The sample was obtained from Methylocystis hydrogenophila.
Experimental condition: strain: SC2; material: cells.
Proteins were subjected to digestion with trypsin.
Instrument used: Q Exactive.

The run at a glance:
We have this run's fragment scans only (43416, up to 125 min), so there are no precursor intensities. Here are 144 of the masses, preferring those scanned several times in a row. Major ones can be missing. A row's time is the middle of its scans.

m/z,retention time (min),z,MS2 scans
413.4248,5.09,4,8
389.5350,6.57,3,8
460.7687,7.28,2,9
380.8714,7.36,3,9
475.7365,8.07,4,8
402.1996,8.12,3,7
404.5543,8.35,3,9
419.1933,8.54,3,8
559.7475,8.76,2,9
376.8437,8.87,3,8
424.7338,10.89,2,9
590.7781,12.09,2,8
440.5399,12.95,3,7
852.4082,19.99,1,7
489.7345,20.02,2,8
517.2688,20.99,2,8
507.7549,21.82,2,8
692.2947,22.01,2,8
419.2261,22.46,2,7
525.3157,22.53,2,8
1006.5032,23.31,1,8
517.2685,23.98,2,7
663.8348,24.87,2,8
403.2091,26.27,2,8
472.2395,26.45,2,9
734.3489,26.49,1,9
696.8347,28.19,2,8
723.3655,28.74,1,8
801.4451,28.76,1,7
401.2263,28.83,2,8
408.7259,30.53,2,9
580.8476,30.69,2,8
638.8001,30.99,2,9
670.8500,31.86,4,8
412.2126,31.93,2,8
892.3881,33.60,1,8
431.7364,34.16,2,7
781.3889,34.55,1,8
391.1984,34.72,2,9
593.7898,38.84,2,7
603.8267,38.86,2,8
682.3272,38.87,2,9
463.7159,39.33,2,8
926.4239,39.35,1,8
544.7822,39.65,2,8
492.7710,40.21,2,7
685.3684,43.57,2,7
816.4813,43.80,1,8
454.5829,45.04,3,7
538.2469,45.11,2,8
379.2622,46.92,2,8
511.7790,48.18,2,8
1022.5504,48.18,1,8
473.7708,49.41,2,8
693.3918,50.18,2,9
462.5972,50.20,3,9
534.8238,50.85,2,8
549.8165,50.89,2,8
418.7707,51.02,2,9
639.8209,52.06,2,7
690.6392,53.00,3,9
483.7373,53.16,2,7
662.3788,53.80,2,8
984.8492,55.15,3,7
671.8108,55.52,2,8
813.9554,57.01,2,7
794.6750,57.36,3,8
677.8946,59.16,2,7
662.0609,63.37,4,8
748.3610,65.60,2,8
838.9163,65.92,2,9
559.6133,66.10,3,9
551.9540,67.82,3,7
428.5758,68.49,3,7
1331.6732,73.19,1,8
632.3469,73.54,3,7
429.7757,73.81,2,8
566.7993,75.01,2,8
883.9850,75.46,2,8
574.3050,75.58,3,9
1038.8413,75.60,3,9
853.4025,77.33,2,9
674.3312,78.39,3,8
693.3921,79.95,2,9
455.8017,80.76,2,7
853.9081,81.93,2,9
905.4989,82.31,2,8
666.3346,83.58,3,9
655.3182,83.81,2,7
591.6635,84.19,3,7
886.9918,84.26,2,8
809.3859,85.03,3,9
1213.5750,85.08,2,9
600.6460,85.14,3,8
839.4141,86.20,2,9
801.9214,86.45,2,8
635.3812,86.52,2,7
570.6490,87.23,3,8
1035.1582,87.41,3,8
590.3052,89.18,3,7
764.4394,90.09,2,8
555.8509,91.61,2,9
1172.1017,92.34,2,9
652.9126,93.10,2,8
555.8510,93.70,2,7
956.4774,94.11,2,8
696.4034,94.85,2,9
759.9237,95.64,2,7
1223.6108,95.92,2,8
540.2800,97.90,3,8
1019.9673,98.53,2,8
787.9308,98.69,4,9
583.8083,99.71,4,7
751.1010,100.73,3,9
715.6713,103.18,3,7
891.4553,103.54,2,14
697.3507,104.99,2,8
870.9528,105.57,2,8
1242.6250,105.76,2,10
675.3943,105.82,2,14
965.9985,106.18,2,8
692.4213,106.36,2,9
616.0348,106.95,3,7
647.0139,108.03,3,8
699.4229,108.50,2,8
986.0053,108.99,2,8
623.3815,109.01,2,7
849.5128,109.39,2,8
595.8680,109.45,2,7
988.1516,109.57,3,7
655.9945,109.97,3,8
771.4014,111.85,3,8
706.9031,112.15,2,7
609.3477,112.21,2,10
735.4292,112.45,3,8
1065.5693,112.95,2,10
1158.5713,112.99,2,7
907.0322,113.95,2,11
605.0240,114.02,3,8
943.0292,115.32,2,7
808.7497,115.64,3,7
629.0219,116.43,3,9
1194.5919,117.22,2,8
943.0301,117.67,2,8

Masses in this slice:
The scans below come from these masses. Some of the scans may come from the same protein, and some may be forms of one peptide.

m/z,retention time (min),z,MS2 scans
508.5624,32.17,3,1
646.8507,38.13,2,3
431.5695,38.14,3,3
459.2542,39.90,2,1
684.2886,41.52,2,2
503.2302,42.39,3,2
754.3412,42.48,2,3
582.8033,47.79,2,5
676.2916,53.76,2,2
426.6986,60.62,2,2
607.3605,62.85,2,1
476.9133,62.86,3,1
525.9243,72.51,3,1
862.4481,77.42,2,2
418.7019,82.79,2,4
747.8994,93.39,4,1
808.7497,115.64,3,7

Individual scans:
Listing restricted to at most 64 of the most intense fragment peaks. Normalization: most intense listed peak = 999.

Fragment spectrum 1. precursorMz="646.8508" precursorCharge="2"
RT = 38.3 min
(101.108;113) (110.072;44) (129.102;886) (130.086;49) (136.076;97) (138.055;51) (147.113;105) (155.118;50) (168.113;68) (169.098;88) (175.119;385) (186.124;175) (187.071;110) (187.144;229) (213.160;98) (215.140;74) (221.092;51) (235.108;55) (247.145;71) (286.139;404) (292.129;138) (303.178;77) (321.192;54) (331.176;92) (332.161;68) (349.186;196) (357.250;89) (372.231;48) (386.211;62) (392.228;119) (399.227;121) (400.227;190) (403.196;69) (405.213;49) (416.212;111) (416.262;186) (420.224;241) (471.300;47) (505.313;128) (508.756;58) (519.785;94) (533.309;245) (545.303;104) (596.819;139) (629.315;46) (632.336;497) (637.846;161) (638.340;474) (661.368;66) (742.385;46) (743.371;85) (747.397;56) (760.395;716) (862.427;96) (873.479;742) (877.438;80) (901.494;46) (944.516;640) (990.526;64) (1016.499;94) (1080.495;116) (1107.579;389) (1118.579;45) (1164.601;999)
Candidates: {"KGYALQSELQR": "99%"}
Source protein: SH3 domain-containing protein (F7D13_00035, A0ABX6EDG2, Methylocystis rosea)
Fragment annotation: 175.119 (y1), 303.178 (y2), 416.262 (y3), 545.303 (y4), 632.336 (y5), 760.395 (y6), 873.479 (y7), 944.516 (y8), 1107.579 (y9), 1164.601 (y10), 186.124 (b2), 349.186 (b3), 420.224 (b4), 533.309 (b5), 661.368 (b6), 877.438 (b8), 990.526 (b9), 1118.579 (b10), 742.385 (y6-H2O), 743.371 (y6-NH3), 168.113 (b2-H2O), 169.098 (b2-NH3), 331.176 (b3-H2O), 332.161 (b3-NH3), 403.196 (b4-NH3), 101.108 (a1), 321.192 (a3), 392.228 (a4), 505.313 (a5), 637.846 (p-H2O^2), 638.340 (p-NH3^2), 221.092 (int. GY), 235.108 (int. YA), 292.129 (int. GYA), 405.213 (int. GYAL), 136.076 (imm Y)

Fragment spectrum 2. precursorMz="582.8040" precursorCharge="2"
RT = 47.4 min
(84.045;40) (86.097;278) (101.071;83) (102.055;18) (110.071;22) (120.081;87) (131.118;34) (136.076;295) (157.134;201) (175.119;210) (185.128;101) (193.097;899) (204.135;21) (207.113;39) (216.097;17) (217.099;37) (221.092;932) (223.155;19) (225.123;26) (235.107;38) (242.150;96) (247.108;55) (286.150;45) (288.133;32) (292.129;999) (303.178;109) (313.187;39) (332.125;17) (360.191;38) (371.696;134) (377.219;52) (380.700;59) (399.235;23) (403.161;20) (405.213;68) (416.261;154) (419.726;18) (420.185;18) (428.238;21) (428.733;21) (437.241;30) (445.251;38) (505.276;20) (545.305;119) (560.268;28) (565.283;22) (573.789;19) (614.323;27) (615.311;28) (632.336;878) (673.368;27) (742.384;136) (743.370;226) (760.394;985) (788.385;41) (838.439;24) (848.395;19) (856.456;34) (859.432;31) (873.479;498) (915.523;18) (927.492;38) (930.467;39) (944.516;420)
Relative to scan 1, the neutral mass is about 128.09 Da lighter. Shared peaks include that scan's y1, y2, y3, y4, y5, y6, y7 and y8. Shifted by that mass: scan 1's b3 to 221.092 (b2 here), b4 to 292.129 (b3 here), b5 to 405.213 (b4 here).
Candidates: {"GYALQSELQR": "99%"}
Source protein: SH3 domain-containing protein (F7D13_00035, A0ABX6EDG2, Methylocystis rosea)
Fragment annotation: 175.119 (y1), 303.178 (y2), 416.261 (y3), 545.305 (y4), 632.336 (y5), 760.394 (y6), 380.700 (y6^2), 873.479 (y7), 437.241 (y7^2), 944.516 (y8), 221.092 (b2), 292.129 (b3), 405.213 (b4), 286.150 (y2-NH3), 399.235 (y3-NH3), 614.323 (y5-H2O), 615.311 (y5-NH3), 742.384 (y6-H2O), 743.370 (y6-NH3), 371.696 (y6-H2O^2), 856.456 (y7-NH3), 428.238 (y7-H2O^2), 428.733 (y7-NH3^2), 927.492 (y8-NH3), 193.097 (a2), 377.219 (a4), 157.134 (int. AL-CO), 185.128 (int. AL), 216.097 (int. QS), 242.150 (int. LQ), 313.187 (int. ALQ), 84.045 (imm E-H2O), 86.097 (imm L/I), 101.071 (imm Q), 102.055 (imm E), 136.076 (imm Y)
Another precursor seems to contribute: FSAADLDAQAR (2+, m/z 582.78): 235.107 (b2), 445.251 (y4), 788.385 (y7), 859.432 (y8), 930.467 (y9)

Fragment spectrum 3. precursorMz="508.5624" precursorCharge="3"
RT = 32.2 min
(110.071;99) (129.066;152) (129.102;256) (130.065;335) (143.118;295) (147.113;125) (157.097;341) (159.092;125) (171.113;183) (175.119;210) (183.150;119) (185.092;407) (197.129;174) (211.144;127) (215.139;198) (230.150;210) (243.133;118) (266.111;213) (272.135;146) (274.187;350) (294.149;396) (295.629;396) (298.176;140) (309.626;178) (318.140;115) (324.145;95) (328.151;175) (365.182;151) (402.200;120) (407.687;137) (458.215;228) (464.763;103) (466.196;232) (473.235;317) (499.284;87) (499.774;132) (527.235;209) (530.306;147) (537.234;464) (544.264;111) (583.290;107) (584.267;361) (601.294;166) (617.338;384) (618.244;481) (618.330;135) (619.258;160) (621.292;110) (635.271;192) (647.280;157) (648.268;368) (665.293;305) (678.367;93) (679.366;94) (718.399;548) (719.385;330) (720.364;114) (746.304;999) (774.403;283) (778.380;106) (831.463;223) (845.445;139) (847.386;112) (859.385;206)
Candidates: {"RDWC[Carbamidomethyl]QIQAGDM[Oxidation]K": "99%"}
Source protein: SH3 domain-containing protein (F7D13_00035, A0ABX6EDG2, Methylocystis rosea)
Fragment annotation: 147.113 (y1), 294.149 (y2), 466.196 (y4), 537.234 (y5), 665.293 (y6), 778.380 (y7), 272.135 (b2), 458.215 (b3), 618.244 (b4), 309.626 (b4^2), 746.304 (b5), 859.385 (b6), 129.102 (y1-H2O), 230.150 (y2-CH4SO), 402.200 (y4-CH4SO), 473.235 (y5-CH4SO), 601.294 (y6-CH4SO), 647.280 (y6-H2O), 648.268 (y6-NH3), 324.145 (y6-H2O^2), 159.092 (imm W)

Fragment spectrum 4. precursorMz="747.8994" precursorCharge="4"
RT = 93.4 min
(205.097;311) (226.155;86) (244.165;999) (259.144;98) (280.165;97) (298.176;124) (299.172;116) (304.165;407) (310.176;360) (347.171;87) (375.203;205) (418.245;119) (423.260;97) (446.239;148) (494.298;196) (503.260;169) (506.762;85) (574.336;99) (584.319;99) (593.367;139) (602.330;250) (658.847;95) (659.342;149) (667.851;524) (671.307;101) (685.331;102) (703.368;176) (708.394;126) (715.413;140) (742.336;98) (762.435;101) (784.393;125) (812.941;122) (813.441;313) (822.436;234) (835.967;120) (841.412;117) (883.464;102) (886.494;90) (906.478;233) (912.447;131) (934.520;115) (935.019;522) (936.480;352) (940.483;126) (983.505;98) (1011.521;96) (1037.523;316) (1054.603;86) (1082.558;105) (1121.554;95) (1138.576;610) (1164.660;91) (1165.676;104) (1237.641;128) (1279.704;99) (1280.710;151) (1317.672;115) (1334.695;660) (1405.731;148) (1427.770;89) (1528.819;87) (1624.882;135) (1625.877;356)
Candidates: {"GFVAAGVLGTQGNNVVVAPVTTNNDVAIYK": "99%"}
Source protein: SH3 domain-containing protein (F7D13_00035, A0ABX6EDG2, Methylocystis rosea)
Fragment annotation: 310.176 (y2), 423.260 (y3), 494.298 (y4), 593.367 (y5), 708.394 (y6), 822.436 (y7), 936.480 (y8), 1037.523 (y9), 1138.576 (y10), 1237.641 (y11), 1334.695 (y12), 667.851 (y12^2), 1405.731 (y13), 703.368 (y13^2), 205.097 (b2), 304.165 (b3), 375.203 (b4), 446.239 (b5), 503.260 (b6), 602.330 (b7), 715.413 (b8), 1121.554 (y10-NH3), 1317.672 (y12-NH3), 658.847 (y12-H2O^2), 659.342 (y12-NH3^2), 584.319 (b7-H2O), 418.245 (a5), 574.336 (a7), 280.165 (int. PVT-H2O), 298.176 (int. PVT), 299.172 (int. VAAG)

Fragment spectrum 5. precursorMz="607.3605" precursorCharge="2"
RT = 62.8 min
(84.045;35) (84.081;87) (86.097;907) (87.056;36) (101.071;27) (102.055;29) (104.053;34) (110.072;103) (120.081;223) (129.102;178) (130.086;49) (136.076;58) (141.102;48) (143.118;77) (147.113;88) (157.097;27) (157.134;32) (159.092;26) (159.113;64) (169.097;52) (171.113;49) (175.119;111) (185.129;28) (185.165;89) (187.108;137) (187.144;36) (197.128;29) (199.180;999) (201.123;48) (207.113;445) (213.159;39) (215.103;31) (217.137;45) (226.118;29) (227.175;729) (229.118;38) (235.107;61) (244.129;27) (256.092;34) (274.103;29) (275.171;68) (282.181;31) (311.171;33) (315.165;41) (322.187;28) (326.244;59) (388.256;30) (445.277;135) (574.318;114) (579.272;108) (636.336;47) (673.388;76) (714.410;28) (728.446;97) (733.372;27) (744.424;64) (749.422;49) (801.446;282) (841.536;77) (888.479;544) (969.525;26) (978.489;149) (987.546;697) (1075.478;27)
Candidates: {"LIVSGAVEGLGAK": "99%"}
Source protein: Acetate kinase (ackA, A0ABX6ED77, Methylocystis rosea)
Fragment annotation: 147.113 (y1), 275.171 (y3), 388.256 (y4), 445.277 (y5), 574.318 (y6), 673.388 (y7), 744.424 (y8), 801.446 (y9), 888.479 (y10), 987.546 (y11), 227.175 (b2), 326.244 (b3), 129.102 (y1-H2O), 130.086 (y1-NH3), 201.123 (y2-NH3), 199.180 (a2), 143.118 (int. AV-CO), 159.113 (int. VS-CO), 169.097 (int. VS-H2O), 171.113 (int. AV), 185.165 (int. IV-CO), 187.108 (int. VS), 213.159 (int. IV), 226.118 (int. VSG-H2O), 229.118 (int. VE), 244.129 (int. VSG), 315.165 (int. VSGA), 84.045 (imm E-H2O), 84.081 (imm K-NH3), 86.097 (imm L/I), 102.055 (imm E)

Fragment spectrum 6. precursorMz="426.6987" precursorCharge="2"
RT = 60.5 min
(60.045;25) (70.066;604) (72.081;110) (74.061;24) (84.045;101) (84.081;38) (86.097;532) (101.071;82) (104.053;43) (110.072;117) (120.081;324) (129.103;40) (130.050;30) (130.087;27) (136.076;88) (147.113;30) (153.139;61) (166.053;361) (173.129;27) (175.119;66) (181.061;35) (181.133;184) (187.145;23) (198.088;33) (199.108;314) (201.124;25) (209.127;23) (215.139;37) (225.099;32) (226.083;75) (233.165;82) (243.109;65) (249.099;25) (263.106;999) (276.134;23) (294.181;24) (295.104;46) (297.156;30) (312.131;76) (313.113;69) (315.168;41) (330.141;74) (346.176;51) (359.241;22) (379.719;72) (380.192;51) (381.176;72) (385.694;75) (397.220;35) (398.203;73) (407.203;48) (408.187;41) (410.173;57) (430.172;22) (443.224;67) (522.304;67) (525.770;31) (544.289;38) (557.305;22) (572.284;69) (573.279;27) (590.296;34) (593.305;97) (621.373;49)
Candidates: {"QNSLFPM[Oxidation]": "99%"}
Source protein: SH3 domain-containing protein (F7D13_00035, A0ABX6EDG2, Methylocystis rosea)
Fragment annotation: 166.053 (y1), 263.106 (y2), 410.173 (y3), 243.109 (b2), 330.141 (b3), 443.224 (b4), 590.296 (b5), 199.108 (y2-CH4SO), 346.176 (y3-CH4SO), 225.099 (b2-H2O), 226.083 (b2-NH3), 312.131 (b3-H2O), 313.113 (b3-NH3), 572.284 (b5-H2O), 101.071 (a1), 173.129 (int. SL-CO), 201.124 (int. SL), 297.156 (int. NSL-H2O), 315.168 (int. NSL), 60.045 (imm S), 70.066 (imm P), 84.045 (imm Q-NH3), 86.097 (imm L/I), 104.053 (imm M), 120.081 (imm F)

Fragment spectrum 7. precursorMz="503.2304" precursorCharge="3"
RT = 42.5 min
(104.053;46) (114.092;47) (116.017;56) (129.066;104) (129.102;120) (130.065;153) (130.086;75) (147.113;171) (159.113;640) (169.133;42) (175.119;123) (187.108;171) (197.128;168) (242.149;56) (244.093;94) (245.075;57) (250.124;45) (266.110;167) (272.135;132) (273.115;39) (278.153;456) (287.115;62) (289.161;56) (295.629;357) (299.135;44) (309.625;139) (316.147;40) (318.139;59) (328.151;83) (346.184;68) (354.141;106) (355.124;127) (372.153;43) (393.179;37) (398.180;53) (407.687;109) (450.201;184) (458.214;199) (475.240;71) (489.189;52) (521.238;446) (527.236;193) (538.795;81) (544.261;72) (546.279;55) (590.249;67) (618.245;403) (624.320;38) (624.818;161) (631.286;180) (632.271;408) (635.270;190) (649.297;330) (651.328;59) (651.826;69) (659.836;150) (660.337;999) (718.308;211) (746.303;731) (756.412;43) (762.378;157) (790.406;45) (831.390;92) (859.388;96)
Against scan 3, the neutral mass is about 16.00 Da lighter. The peaks in common include that scan's b2, b3, b4, b4^2, b5, b6 and y1. Shifted by that mass: scan 3's y2 to 278.153, y4 to 450.201, y5 to 521.238, y6 to 649.297, y7 to 762.378.
Candidates: {"RDWC[Carbamidomethyl]QIQAGDMK": "99%"}
Source protein: SH3 domain-containing protein (F7D13_00035, A0ABX6EDG2, Methylocystis rosea)
Fragment annotation: 147.113 (y1), 278.153 (y2), 393.179 (y3), 450.201 (y4), 521.238 (y5), 649.297 (y6), 762.378 (y7), 272.135 (b2), 458.214 (b3), 618.245 (b4), 309.625 (b4^2), 746.303 (b5), 859.388 (b6), 129.102 (y1-H2O), 130.086 (y1-NH3), 631.286 (y6-H2O), 632.271 (y6-NH3), 316.147 (y6-H2O^2), 590.249 (a4), 718.308 (a5), 831.390 (a6), 129.066 (int. AG), 242.149 (int. QI), 244.093 (int. AGD), 372.153 (int. QAGD), 104.053 (imm M)

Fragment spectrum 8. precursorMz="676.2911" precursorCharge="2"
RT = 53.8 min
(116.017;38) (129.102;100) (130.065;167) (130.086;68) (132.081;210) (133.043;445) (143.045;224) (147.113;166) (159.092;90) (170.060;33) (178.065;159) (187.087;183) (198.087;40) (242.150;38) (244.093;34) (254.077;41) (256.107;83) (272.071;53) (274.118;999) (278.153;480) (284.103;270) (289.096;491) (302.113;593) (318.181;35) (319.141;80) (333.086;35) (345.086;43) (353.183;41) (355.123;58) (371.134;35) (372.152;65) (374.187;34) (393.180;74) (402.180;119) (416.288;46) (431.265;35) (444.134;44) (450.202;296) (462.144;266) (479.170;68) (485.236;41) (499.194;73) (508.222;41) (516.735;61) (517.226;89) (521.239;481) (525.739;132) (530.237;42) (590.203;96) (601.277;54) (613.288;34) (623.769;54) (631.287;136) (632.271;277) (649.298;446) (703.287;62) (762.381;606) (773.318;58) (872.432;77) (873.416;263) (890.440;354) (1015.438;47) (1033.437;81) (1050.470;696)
Relative to scan 7, the neutral mass is about 156.10 Da lighter. Recurring here: that scan's y1, y2, y3, y4, y5, y6 and y7. Moved by the same mass: scan 7's b3 to 302.113 (b2 here), b4 to 462.144 (b3 here), b5 to 590.203 (b4 here), b6 to 703.287 (b5 here).
Candidates: {"DWC[Carbamidomethyl]QIQAGDMK": "99%"}
Source protein: SH3 domain-containing protein (F7D13_00035, A0ABX6EDG2, Methylocystis rosea)
Fragment annotation: 147.113 (y1), 278.153 (y2), 393.180 (y3), 450.202 (y4), 521.239 (y5), 649.298 (y6), 762.381 (y7), 890.440 (y8), 1050.470 (y9), 525.739 (y9^2), 302.113 (b2), 462.144 (b3), 590.203 (b4), 703.287 (b5), 129.102 (y1-H2O), 130.086 (y1-NH3), 631.287 (y6-H2O), 632.271 (y6-NH3), 872.432 (y8-H2O), 873.416 (y8-NH3), 1033.437 (y9-NH3), 516.735 (y9-H2O^2), 517.226 (y9-NH3^2), 284.103 (b2-H2O), 444.134 (b3-H2O), 274.118 (a2), 242.150 (int. QI), 244.093 (int. AGD), 289.096 (int. C[Carbamidomethyl]Q), 372.152 (int. QAGD), 402.180 (int. C[Carbamidomethyl]QI), 530.237 (int. C[Carbamidomethyl]QIQ), 133.043 (imm C(cam)), 159.092 (imm W)

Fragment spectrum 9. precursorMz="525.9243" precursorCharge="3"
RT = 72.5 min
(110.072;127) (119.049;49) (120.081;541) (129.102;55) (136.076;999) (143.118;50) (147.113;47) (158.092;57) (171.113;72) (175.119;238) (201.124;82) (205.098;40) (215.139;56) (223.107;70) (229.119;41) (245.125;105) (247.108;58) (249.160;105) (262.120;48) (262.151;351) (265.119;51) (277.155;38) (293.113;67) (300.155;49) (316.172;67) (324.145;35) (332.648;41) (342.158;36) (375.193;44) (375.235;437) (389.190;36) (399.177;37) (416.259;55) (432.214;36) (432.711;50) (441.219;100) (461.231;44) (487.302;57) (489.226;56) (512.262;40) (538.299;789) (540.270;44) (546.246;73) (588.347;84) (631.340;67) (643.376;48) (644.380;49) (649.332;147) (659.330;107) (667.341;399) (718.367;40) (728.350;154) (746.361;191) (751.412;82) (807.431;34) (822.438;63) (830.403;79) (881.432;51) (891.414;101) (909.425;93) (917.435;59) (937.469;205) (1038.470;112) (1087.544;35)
Candidates: {"FGFHGLSYEYISR": "98%"}
Source protein: Acetate kinase (ackA, A0ABX6ED77, Methylocystis rosea)
Fragment annotation: 175.119 (y1), 262.151 (y2), 375.235 (y3), 538.299 (y4), 667.341 (y5), 830.403 (y6), 917.435 (y7), 1087.544 (y9), 205.098 (b2), 489.226 (b4), 546.246 (b5), 659.330 (b6), 746.361 (b7), 909.425 (b8), 1038.470 (b9), 158.092 (y1-NH3), 245.125 (y2-NH3), 649.332 (y5-H2O), 728.350 (b7-H2O), 891.414 (b8-H2O), 461.231 (a4), 718.367 (a7), 881.432 (a8), 143.118 (int. GL-CO), 171.113 (int. GL), 201.124 (int. LS), 249.160 (int. YI-CO), 265.119 (int. YE-CO), 277.155 (int. YI), 293.113 (int. YE), 342.158 (int. GFH), 399.177 (int. GFHG), 110.072 (imm H), 120.081 (imm F), 136.076 (imm Y)

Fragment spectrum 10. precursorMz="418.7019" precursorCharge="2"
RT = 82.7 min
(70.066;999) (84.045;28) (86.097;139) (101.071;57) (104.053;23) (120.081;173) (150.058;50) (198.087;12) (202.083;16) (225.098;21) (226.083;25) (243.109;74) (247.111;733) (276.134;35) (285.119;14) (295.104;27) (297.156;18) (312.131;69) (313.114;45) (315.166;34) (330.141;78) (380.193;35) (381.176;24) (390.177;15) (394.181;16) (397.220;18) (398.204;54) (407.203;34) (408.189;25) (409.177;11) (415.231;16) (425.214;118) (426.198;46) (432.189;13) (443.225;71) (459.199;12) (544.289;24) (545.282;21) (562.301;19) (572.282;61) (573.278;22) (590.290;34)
Compared with scan 6, the neutral mass is about 15.99 Da lighter. Shared peaks include scan 6's b2, b3, b4 and b5. Moved by the same mass: that scan's y1 to 150.058, y2 to 247.111, y3 to 394.181.
Candidates: {"QNSLFPM": "99%"}
Source protein: SH3 domain-containing protein (F7D13_00035, A0ABX6EDG2, Methylocystis rosea)
Fragment annotation: 150.058 (y1), 247.111 (y2), 394.181 (y3), 243.109 (b2), 330.141 (b3), 443.225 (b4), 590.290 (b5), 225.098 (b2-H2O), 226.083 (b2-NH3), 312.131 (b3-H2O), 313.114 (b3-NH3), 425.214 (b4-H2O), 426.198 (b4-NH3), 572.282 (b5-H2O), 101.071 (a1), 415.231 (a4), 562.301 (a5), 202.083 (int. NS), 297.156 (int. NSL-H2O), 315.166 (int. NSL), 70.066 (imm P), 84.045 (imm Q-NH3), 86.097 (imm L/I), 104.053 (imm M), 120.081 (imm F)

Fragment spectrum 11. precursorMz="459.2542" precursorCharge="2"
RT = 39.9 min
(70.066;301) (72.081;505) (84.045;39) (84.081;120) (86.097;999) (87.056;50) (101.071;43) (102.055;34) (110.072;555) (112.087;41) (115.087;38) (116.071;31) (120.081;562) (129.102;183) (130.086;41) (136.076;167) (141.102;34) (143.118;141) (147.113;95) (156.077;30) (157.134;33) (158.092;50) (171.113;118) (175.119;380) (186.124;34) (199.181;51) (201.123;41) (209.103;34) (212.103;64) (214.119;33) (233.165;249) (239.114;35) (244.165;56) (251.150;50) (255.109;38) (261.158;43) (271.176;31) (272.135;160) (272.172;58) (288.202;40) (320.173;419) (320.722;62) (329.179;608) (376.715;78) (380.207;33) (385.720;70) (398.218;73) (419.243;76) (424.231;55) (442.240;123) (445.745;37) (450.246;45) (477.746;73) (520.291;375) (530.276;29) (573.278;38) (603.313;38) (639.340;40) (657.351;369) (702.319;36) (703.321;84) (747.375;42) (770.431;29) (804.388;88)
Candidates: {"FLHTMIR": "99%"}
Source protein: Lactoylglutathione lyase (F7D13_04515, A0ABX6EGV7, Methylocystis rosea)
Fragment annotation: 175.119 (y1), 288.202 (y2), 419.243 (y3), 520.291 (y4), 657.351 (y5), 329.179 (y5^2), 770.431 (y6), 385.720 (y6^2), 261.158 (b2), 398.218 (b3), 158.092 (y1-NH3), 271.176 (y2-NH3), 639.340 (y5-H2O), 320.173 (y5-H2O^2), 376.715 (y6-H2O^2), 380.207 (b3-H2O), 233.165 (a2), 450.246 (p-H2O^2), 239.114 (int. HT), 251.150 (int. LH), 86.097 (imm L/I), 110.072 (imm H), 112.087 (imm R-NH3), 120.081 (imm F)

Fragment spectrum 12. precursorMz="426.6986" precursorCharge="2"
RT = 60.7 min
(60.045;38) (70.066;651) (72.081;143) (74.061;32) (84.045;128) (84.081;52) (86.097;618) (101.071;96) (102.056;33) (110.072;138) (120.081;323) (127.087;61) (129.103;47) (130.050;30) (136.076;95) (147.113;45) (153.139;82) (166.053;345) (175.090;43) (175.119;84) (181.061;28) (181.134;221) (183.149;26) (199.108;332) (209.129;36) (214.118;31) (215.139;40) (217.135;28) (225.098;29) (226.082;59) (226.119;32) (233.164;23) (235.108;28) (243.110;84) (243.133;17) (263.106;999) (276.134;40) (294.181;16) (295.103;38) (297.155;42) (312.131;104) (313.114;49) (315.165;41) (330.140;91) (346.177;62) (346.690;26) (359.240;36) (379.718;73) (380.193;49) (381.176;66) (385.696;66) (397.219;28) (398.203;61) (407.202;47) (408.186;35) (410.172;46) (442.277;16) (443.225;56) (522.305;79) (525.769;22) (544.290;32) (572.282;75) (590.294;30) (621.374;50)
Same precursor as scan 6 and at about the same time. Recurring here: that scan's b2, b3, b4, b5, y1, y2 and y3.
Candidates: {"QNSLFPM[Oxidation]": "98%"}
Source protein: SH3 domain-containing protein (F7D13_00035, A0ABX6EDG2, Methylocystis rosea)
Fragment annotation: 166.053 (y1), 263.106 (y2), 410.172 (y3), 243.110 (b2), 330.140 (b3), 443.225 (b4), 590.294 (b5), 102.056 (y1-CH4SO), 199.108 (y2-CH4SO), 346.177 (y3-CH4SO), 225.098 (b2-H2O), 226.082 (b2-NH3), 312.131 (b3-H2O), 313.114 (b3-NH3), 572.282 (b5-H2O), 101.071 (a1), 297.155 (int. NSL-H2O), 315.165 (int. NSL), 60.045 (imm S), 70.066 (imm P), 84.045 (imm Q-NH3), 86.097 (imm L/I), 120.081 (imm F)

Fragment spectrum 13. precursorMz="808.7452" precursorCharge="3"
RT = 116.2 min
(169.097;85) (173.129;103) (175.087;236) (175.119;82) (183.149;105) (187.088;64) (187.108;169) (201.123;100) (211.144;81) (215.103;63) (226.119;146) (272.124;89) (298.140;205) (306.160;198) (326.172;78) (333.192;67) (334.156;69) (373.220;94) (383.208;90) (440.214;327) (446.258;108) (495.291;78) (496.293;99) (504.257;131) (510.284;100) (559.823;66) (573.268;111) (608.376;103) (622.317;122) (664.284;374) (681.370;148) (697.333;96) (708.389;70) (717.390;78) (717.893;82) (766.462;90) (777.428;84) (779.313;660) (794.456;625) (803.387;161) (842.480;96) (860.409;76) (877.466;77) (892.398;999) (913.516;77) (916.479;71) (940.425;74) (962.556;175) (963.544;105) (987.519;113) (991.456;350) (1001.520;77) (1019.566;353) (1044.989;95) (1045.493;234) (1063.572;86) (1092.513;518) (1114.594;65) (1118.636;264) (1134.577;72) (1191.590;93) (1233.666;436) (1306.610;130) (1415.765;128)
Candidates: {"WPVIGQLPAGVDVTVLDC[Carbamidomethyl]GGGWK": "80%", "PWVIGQLPAGVDVTVLDC[Carbamidomethyl]GGGWK": "10%"}
Source protein: SH3 domain-containing protein (F7D13_00035, A0ABX6EDG2, Methylocystis rosea), if the peptide is right
Fragment annotation, assuming the first: 333.192 (y2), 504.257 (y5), 664.284 (y6), 779.313 (y7), 892.398 (y8), 1092.513 (y10), 1191.590 (y11), 1306.610 (y12), 383.208 (b3), 496.293 (b4), 681.370 (b6), 794.456 (b7), 1019.566 (b10), 1118.636 (b11), 1233.666 (b12), 777.428 (b7-NH3), 1415.765 (b14-H2O), 766.462 (a7), 169.097 (int. PA), 173.129 (int. VT-CO), 183.149 (int. LP-CO), 187.108 (int. VD-CO), 201.123 (int. VT), 211.144 (int. LP), 215.103 (int. VD), 226.119 (int. PAG), 272.124 (int. GVD), 440.214 (int. PAGVD), 495.291 (int. PVIGQ), 608.376 (int. PVIGQL)

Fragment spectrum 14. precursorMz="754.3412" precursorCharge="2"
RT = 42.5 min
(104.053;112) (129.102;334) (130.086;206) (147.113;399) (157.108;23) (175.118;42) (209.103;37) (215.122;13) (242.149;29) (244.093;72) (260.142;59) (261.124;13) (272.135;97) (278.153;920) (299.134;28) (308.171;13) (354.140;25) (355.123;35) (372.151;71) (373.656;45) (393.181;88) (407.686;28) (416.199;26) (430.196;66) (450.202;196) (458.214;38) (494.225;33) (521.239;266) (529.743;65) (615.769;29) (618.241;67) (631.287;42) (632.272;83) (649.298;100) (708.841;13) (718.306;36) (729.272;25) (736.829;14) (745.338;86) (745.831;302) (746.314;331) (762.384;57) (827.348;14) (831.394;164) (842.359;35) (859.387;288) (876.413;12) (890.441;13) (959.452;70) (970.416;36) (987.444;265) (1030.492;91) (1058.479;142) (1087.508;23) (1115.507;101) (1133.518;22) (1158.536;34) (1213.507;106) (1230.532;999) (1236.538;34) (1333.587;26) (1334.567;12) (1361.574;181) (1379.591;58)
Same neutral mass as scan 7, at another charge and at about the same time. Recurring here: scan 7's b6, y1, y2, y3, y4, y5, y6 and y7.
Candidates: {"RDWC[Carbamidomethyl]QIQAGDMK": "99%"}
Source protein: SH3 domain-containing protein (F7D13_00035, A0ABX6EDG2, Methylocystis rosea)
Fragment annotation: 147.113 (y1), 278.153 (y2), 393.181 (y3), 450.202 (y4), 521.239 (y5), 649.298 (y6), 762.384 (y7), 890.441 (y8), 1236.538 (y10), 272.135 (b2), 458.214 (b3), 618.241 (b4), 859.387 (b6), 430.196 (b6^2), 987.444 (b7), 494.225 (b7^2), 1058.479 (b8), 529.743 (b8^2), 1115.507 (b9), 1230.532 (b10), 615.769 (b10^2), 1361.574 (b11), 129.102 (y1-H2O), 130.086 (y1-NH3), 260.142 (y2-H2O), 261.124 (y2-NH3), 631.287 (y6-H2O), 632.272 (y6-NH3), 1334.567 (y11-NH3), 729.272 (b5-NH3), 842.359 (b6-NH3), 970.416 (b7-NH3), 1213.507 (b10-NH3), 831.394 (a6), 959.452 (a7), 1030.492 (a8), 1087.508 (a9), 745.338 (p-H2O^2), 745.831 (p-NH3^2), 242.149 (int. QI), 244.093 (int. AGD), 372.151 (int. QAGD), 104.053 (imm M)

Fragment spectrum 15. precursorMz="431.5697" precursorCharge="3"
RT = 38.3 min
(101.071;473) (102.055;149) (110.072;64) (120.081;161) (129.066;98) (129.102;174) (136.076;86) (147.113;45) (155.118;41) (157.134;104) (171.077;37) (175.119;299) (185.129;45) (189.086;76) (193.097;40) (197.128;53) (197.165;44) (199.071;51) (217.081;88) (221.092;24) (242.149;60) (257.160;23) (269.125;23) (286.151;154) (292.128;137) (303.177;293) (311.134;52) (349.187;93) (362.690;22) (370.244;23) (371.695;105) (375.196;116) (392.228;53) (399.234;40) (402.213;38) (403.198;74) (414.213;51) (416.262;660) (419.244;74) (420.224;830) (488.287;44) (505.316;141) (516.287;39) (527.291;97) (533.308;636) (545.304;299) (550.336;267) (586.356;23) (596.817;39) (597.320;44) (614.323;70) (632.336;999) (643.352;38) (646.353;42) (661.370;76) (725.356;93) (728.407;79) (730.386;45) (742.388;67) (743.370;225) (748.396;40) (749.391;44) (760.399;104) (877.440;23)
The same neutral mass as scan 1, at another charge and at about the same time. Recurring here: scan 1's b6, b8, y1, y2, y3, y4, y5 and y6.
Candidates: {"KGYALQSELQR": "99%"}
Source protein: SH3 domain-containing protein (F7D13_00035, A0ABX6EDG2, Methylocystis rosea)
Fragment annotation: 175.119 (y1), 303.177 (y2), 416.262 (y3), 545.304 (y4), 632.336 (y5), 760.399 (y6), 349.187 (b3), 420.224 (b4), 533.308 (b5), 661.370 (b6), 748.396 (b7), 877.440 (b8), 286.151 (y2-NH3), 399.234 (y3-NH3), 527.291 (y4-H2O), 614.323 (y5-H2O), 742.388 (y6-H2O), 743.370 (y6-NH3), 371.695 (y6-H2O^2), 402.213 (b4-H2O), 403.198 (b4-NH3), 516.287 (b5-NH3), 643.352 (b6-H2O), 730.386 (b7-H2O), 392.228 (a4), 505.316 (a5), 157.134 (int. AL-CO), 185.129 (int. AL), 189.086 (int. SE-CO), 193.097 (int. GY-CO), 199.071 (int. SE-H2O), 217.081 (int. SE), 221.092 (int. GY), 242.149 (int. LQ), 292.128 (int. GYA), 101.071 (imm Q), 102.055 (imm E), 136.076 (imm Y)

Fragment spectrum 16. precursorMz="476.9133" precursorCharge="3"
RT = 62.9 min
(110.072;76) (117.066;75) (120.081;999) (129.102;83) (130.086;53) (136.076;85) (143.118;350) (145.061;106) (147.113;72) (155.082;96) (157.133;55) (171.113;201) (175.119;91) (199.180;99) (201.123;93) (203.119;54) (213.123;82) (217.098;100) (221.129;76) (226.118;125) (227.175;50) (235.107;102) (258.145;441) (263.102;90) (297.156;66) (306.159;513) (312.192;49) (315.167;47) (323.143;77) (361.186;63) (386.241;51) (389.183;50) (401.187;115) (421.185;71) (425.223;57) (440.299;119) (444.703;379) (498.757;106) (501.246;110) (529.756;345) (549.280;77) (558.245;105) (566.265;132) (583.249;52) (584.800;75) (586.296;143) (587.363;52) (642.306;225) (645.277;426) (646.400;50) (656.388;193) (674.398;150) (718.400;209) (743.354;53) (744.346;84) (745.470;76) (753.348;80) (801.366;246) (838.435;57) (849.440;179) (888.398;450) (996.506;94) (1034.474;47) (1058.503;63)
Candidates: {"SGLLGLSGVSHDMR": "99%"}
Source protein: Acetate kinase (ackA, A0ABX6ED77, Methylocystis rosea)
Fragment annotation: 175.119 (y1), 306.159 (y2), 421.185 (y3), 558.245 (y4), 645.277 (y5), 323.143 (y5^2), 744.346 (y6), 801.366 (y7), 401.187 (y7^2), 888.398 (y8), 444.703 (y8^2), 501.246 (y9^2), 1058.503 (y10), 529.756 (y10^2), 586.296 (y11^2), 145.061 (b2), 258.145 (b3), 117.066 (a2), 143.118 (int. GL-CO), 171.113 (int. GL), 199.180 (int. LL-CO), 201.123 (int. LS), 227.175 (int. LL), 315.167 (int. GLSG), 110.072 (imm H)

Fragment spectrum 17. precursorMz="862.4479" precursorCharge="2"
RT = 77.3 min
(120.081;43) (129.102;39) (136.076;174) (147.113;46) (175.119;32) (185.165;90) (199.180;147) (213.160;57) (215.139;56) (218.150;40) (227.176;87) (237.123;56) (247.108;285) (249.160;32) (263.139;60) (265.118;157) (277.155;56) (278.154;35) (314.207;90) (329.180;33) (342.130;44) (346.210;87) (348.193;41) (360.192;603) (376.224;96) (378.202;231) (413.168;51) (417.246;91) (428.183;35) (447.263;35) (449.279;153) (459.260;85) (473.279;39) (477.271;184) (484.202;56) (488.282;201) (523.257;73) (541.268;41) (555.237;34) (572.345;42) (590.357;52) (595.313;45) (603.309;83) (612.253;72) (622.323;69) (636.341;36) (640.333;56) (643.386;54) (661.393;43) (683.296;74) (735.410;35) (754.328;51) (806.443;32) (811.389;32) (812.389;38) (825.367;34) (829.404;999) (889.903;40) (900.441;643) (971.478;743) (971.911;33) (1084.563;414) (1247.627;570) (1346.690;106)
Candidates: {"YTLVYLAAPEDAAQAK": "99%"}
Source protein: Lactoylglutathione lyase (F7D13_04515, A0ABX6EGV7, Methylocystis rosea)
Fragment annotation: 147.113 (y1), 218.150 (y2), 346.210 (y3), 417.246 (y4), 488.282 (y5), 603.309 (y6), 829.404 (y8), 900.441 (y9), 971.478 (y10), 1084.563 (y11), 1247.627 (y12), 1346.690 (y13), 265.118 (b2), 378.202 (b3), 477.271 (b4), 640.333 (b5), 129.102 (y1-H2O), 329.180 (y3-NH3), 811.389 (y8-H2O), 247.108 (b2-H2O), 360.192 (b3-H2O), 459.260 (b4-H2O), 622.323 (b5-H2O), 735.410 (b6-H2O), 806.443 (b7-H2O), 237.123 (a2), 449.279 (a4), 185.165 (int. LV-CO), 213.160 (int. LV), 215.139 (int. TL), 249.160 (int. YL-CO), 263.139 (int. VY), 277.155 (int. YL), 314.207 (int. TLV), 342.130 (int. PED), 348.193 (int. YLA), 376.224 (int. LVY), 413.168 (int. APED), 447.263 (int. VYLA), 484.202 (int. PEDAA), 136.076 (imm Y)

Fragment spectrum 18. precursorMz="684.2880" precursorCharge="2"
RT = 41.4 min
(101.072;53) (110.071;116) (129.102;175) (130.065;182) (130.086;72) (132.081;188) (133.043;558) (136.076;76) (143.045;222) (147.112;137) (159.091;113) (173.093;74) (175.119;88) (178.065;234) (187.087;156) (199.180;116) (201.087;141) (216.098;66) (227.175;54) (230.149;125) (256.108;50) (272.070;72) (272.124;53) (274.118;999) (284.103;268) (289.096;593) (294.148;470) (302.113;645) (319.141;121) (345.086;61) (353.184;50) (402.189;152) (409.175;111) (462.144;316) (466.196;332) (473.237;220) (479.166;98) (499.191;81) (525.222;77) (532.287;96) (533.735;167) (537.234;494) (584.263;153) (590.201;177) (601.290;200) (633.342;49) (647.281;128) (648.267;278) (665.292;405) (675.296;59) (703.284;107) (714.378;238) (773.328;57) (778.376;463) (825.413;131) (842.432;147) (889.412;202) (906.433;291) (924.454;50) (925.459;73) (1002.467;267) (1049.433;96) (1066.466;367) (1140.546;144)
Compared with scan 8, this peptide measures about 15.99 Da heavier. Recurring here: that scan's b2, b3, b4, b5 and y1. Moved by the same mass: that scan's y2 to 294.148, y3 to 409.175, y4 to 466.196, y5 to 537.234, y6 to 665.292.
Candidates: {"DWC[Carbamidomethyl]QIQAGDM[Oxidation]K": "99%"}
Source protein: SH3 domain-containing protein (F7D13_00035, A0ABX6EDG2, Methylocystis rosea)
Fragment annotation: 147.112 (y1), 294.148 (y2), 409.175 (y3), 466.196 (y4), 537.234 (y5), 665.292 (y6), 778.376 (y7), 906.433 (y8), 1066.466 (y9), 533.735 (y9^2), 302.113 (b2), 462.144 (b3), 590.201 (b4), 703.284 (b5), 129.102 (y1-H2O), 130.086 (y1-NH3), 230.149 (y2-CH4SO), 473.237 (y5-CH4SO), 601.290 (y6-CH4SO), 647.281 (y6-H2O), 648.267 (y6-NH3), 714.378 (y7-CH4SO), 842.432 (y8-CH4SO), 889.412 (y8-NH3), 1002.467 (y9-CH4SO), 1049.433 (y9-NH3), 525.222 (y9-NH3^2), 284.103 (b2-H2O), 274.118 (a2), 675.296 (a5), 289.096 (int. C[Carbamidomethyl]Q), 101.072 (imm Q), 133.043 (imm C(cam)), 159.091 (imm W)

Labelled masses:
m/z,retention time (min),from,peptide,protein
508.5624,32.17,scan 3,RDWC[Carbamidomethyl]QIQAGDM[Oxidation]K,SH3 domain-containing protein (A0ABX6EDG2)
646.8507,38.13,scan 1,KGYALQSELQR,SH3 domain-containing protein (A0ABX6EDG2)
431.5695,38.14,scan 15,KGYALQSELQR,SH3 domain-containing protein (A0ABX6EDG2)
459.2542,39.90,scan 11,FLHTMIR,Lactoylglutathione lyase (A0ABX6EGV7)
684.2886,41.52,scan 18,DWC[Carbamidomethyl]QIQAGDM[Oxidation]K,SH3 domain-containing protein (A0ABX6EDG2)
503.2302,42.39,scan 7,RDWC[Carbamidomethyl]QIQAGDMK,SH3 domain-containing protein (A0ABX6EDG2)
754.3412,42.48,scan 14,RDWC[Carbamidomethyl]QIQAGDMK,SH3 domain-containing protein (A0ABX6EDG2)
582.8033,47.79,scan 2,GYALQSELQR,SH3 domain-containing protein (A0ABX6EDG2)
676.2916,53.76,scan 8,DWC[Carbamidomethyl]QIQAGDMK,SH3 domain-containing protein (A0ABX6EDG2)
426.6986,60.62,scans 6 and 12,QNSLFPM[Oxidation],SH3 domain-containing protein (A0ABX6EDG2)
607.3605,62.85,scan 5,LIVSGAVEGLGAK,ackA
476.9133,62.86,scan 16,SGLLGLSGVSHDMR,ackA
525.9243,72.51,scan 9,FGFHGLSYEYISR,ackA
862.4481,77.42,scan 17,YTLVYLAAPEDAAQAK,Lactoylglutathione lyase (A0ABX6EGV7)
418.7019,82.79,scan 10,QNSLFPM,SH3 domain-containing protein (A0ABX6EDG2)
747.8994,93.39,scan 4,GFVAAGVLGTQGNNVVVAPVTTNNDVAIYK,SH3 domain-containing protein (A0ABX6EDG2)
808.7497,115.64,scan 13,WPVIGQLPAGVDVTVLDC[Carbamidomethyl]GGGWK (uncertain),"SH3 domain-containing protein (A0ABX6EDG2), if the peptide is right"

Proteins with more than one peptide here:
- Scans 1, 2, 3, 4, 6, 7, 8, 10, 12, 14, 15 and 18: 6 peptides of SH3 domain-containing protein (F7D13_00035, A0ABX6EDG2, Methylocystis rosea). These scans cover residues 61-102 and 143-160 of its 160 residues. Scan 13 may belong here too.
- Scans 5, 9 and 16: 3 peptides of Acetate kinase (ackA, A0ABX6ED77, Methylocystis rosea). These scans cover residues 29-41, 175-187 and 269-282 of its 395 residues.
- Scans 11 and 17: 2 peptides of Lactoylglutathione lyase (F7D13_04515, A0ABX6EGV7, Methylocystis rosea). These scans cover residues 3-9 and 39-54 of its 146 residues.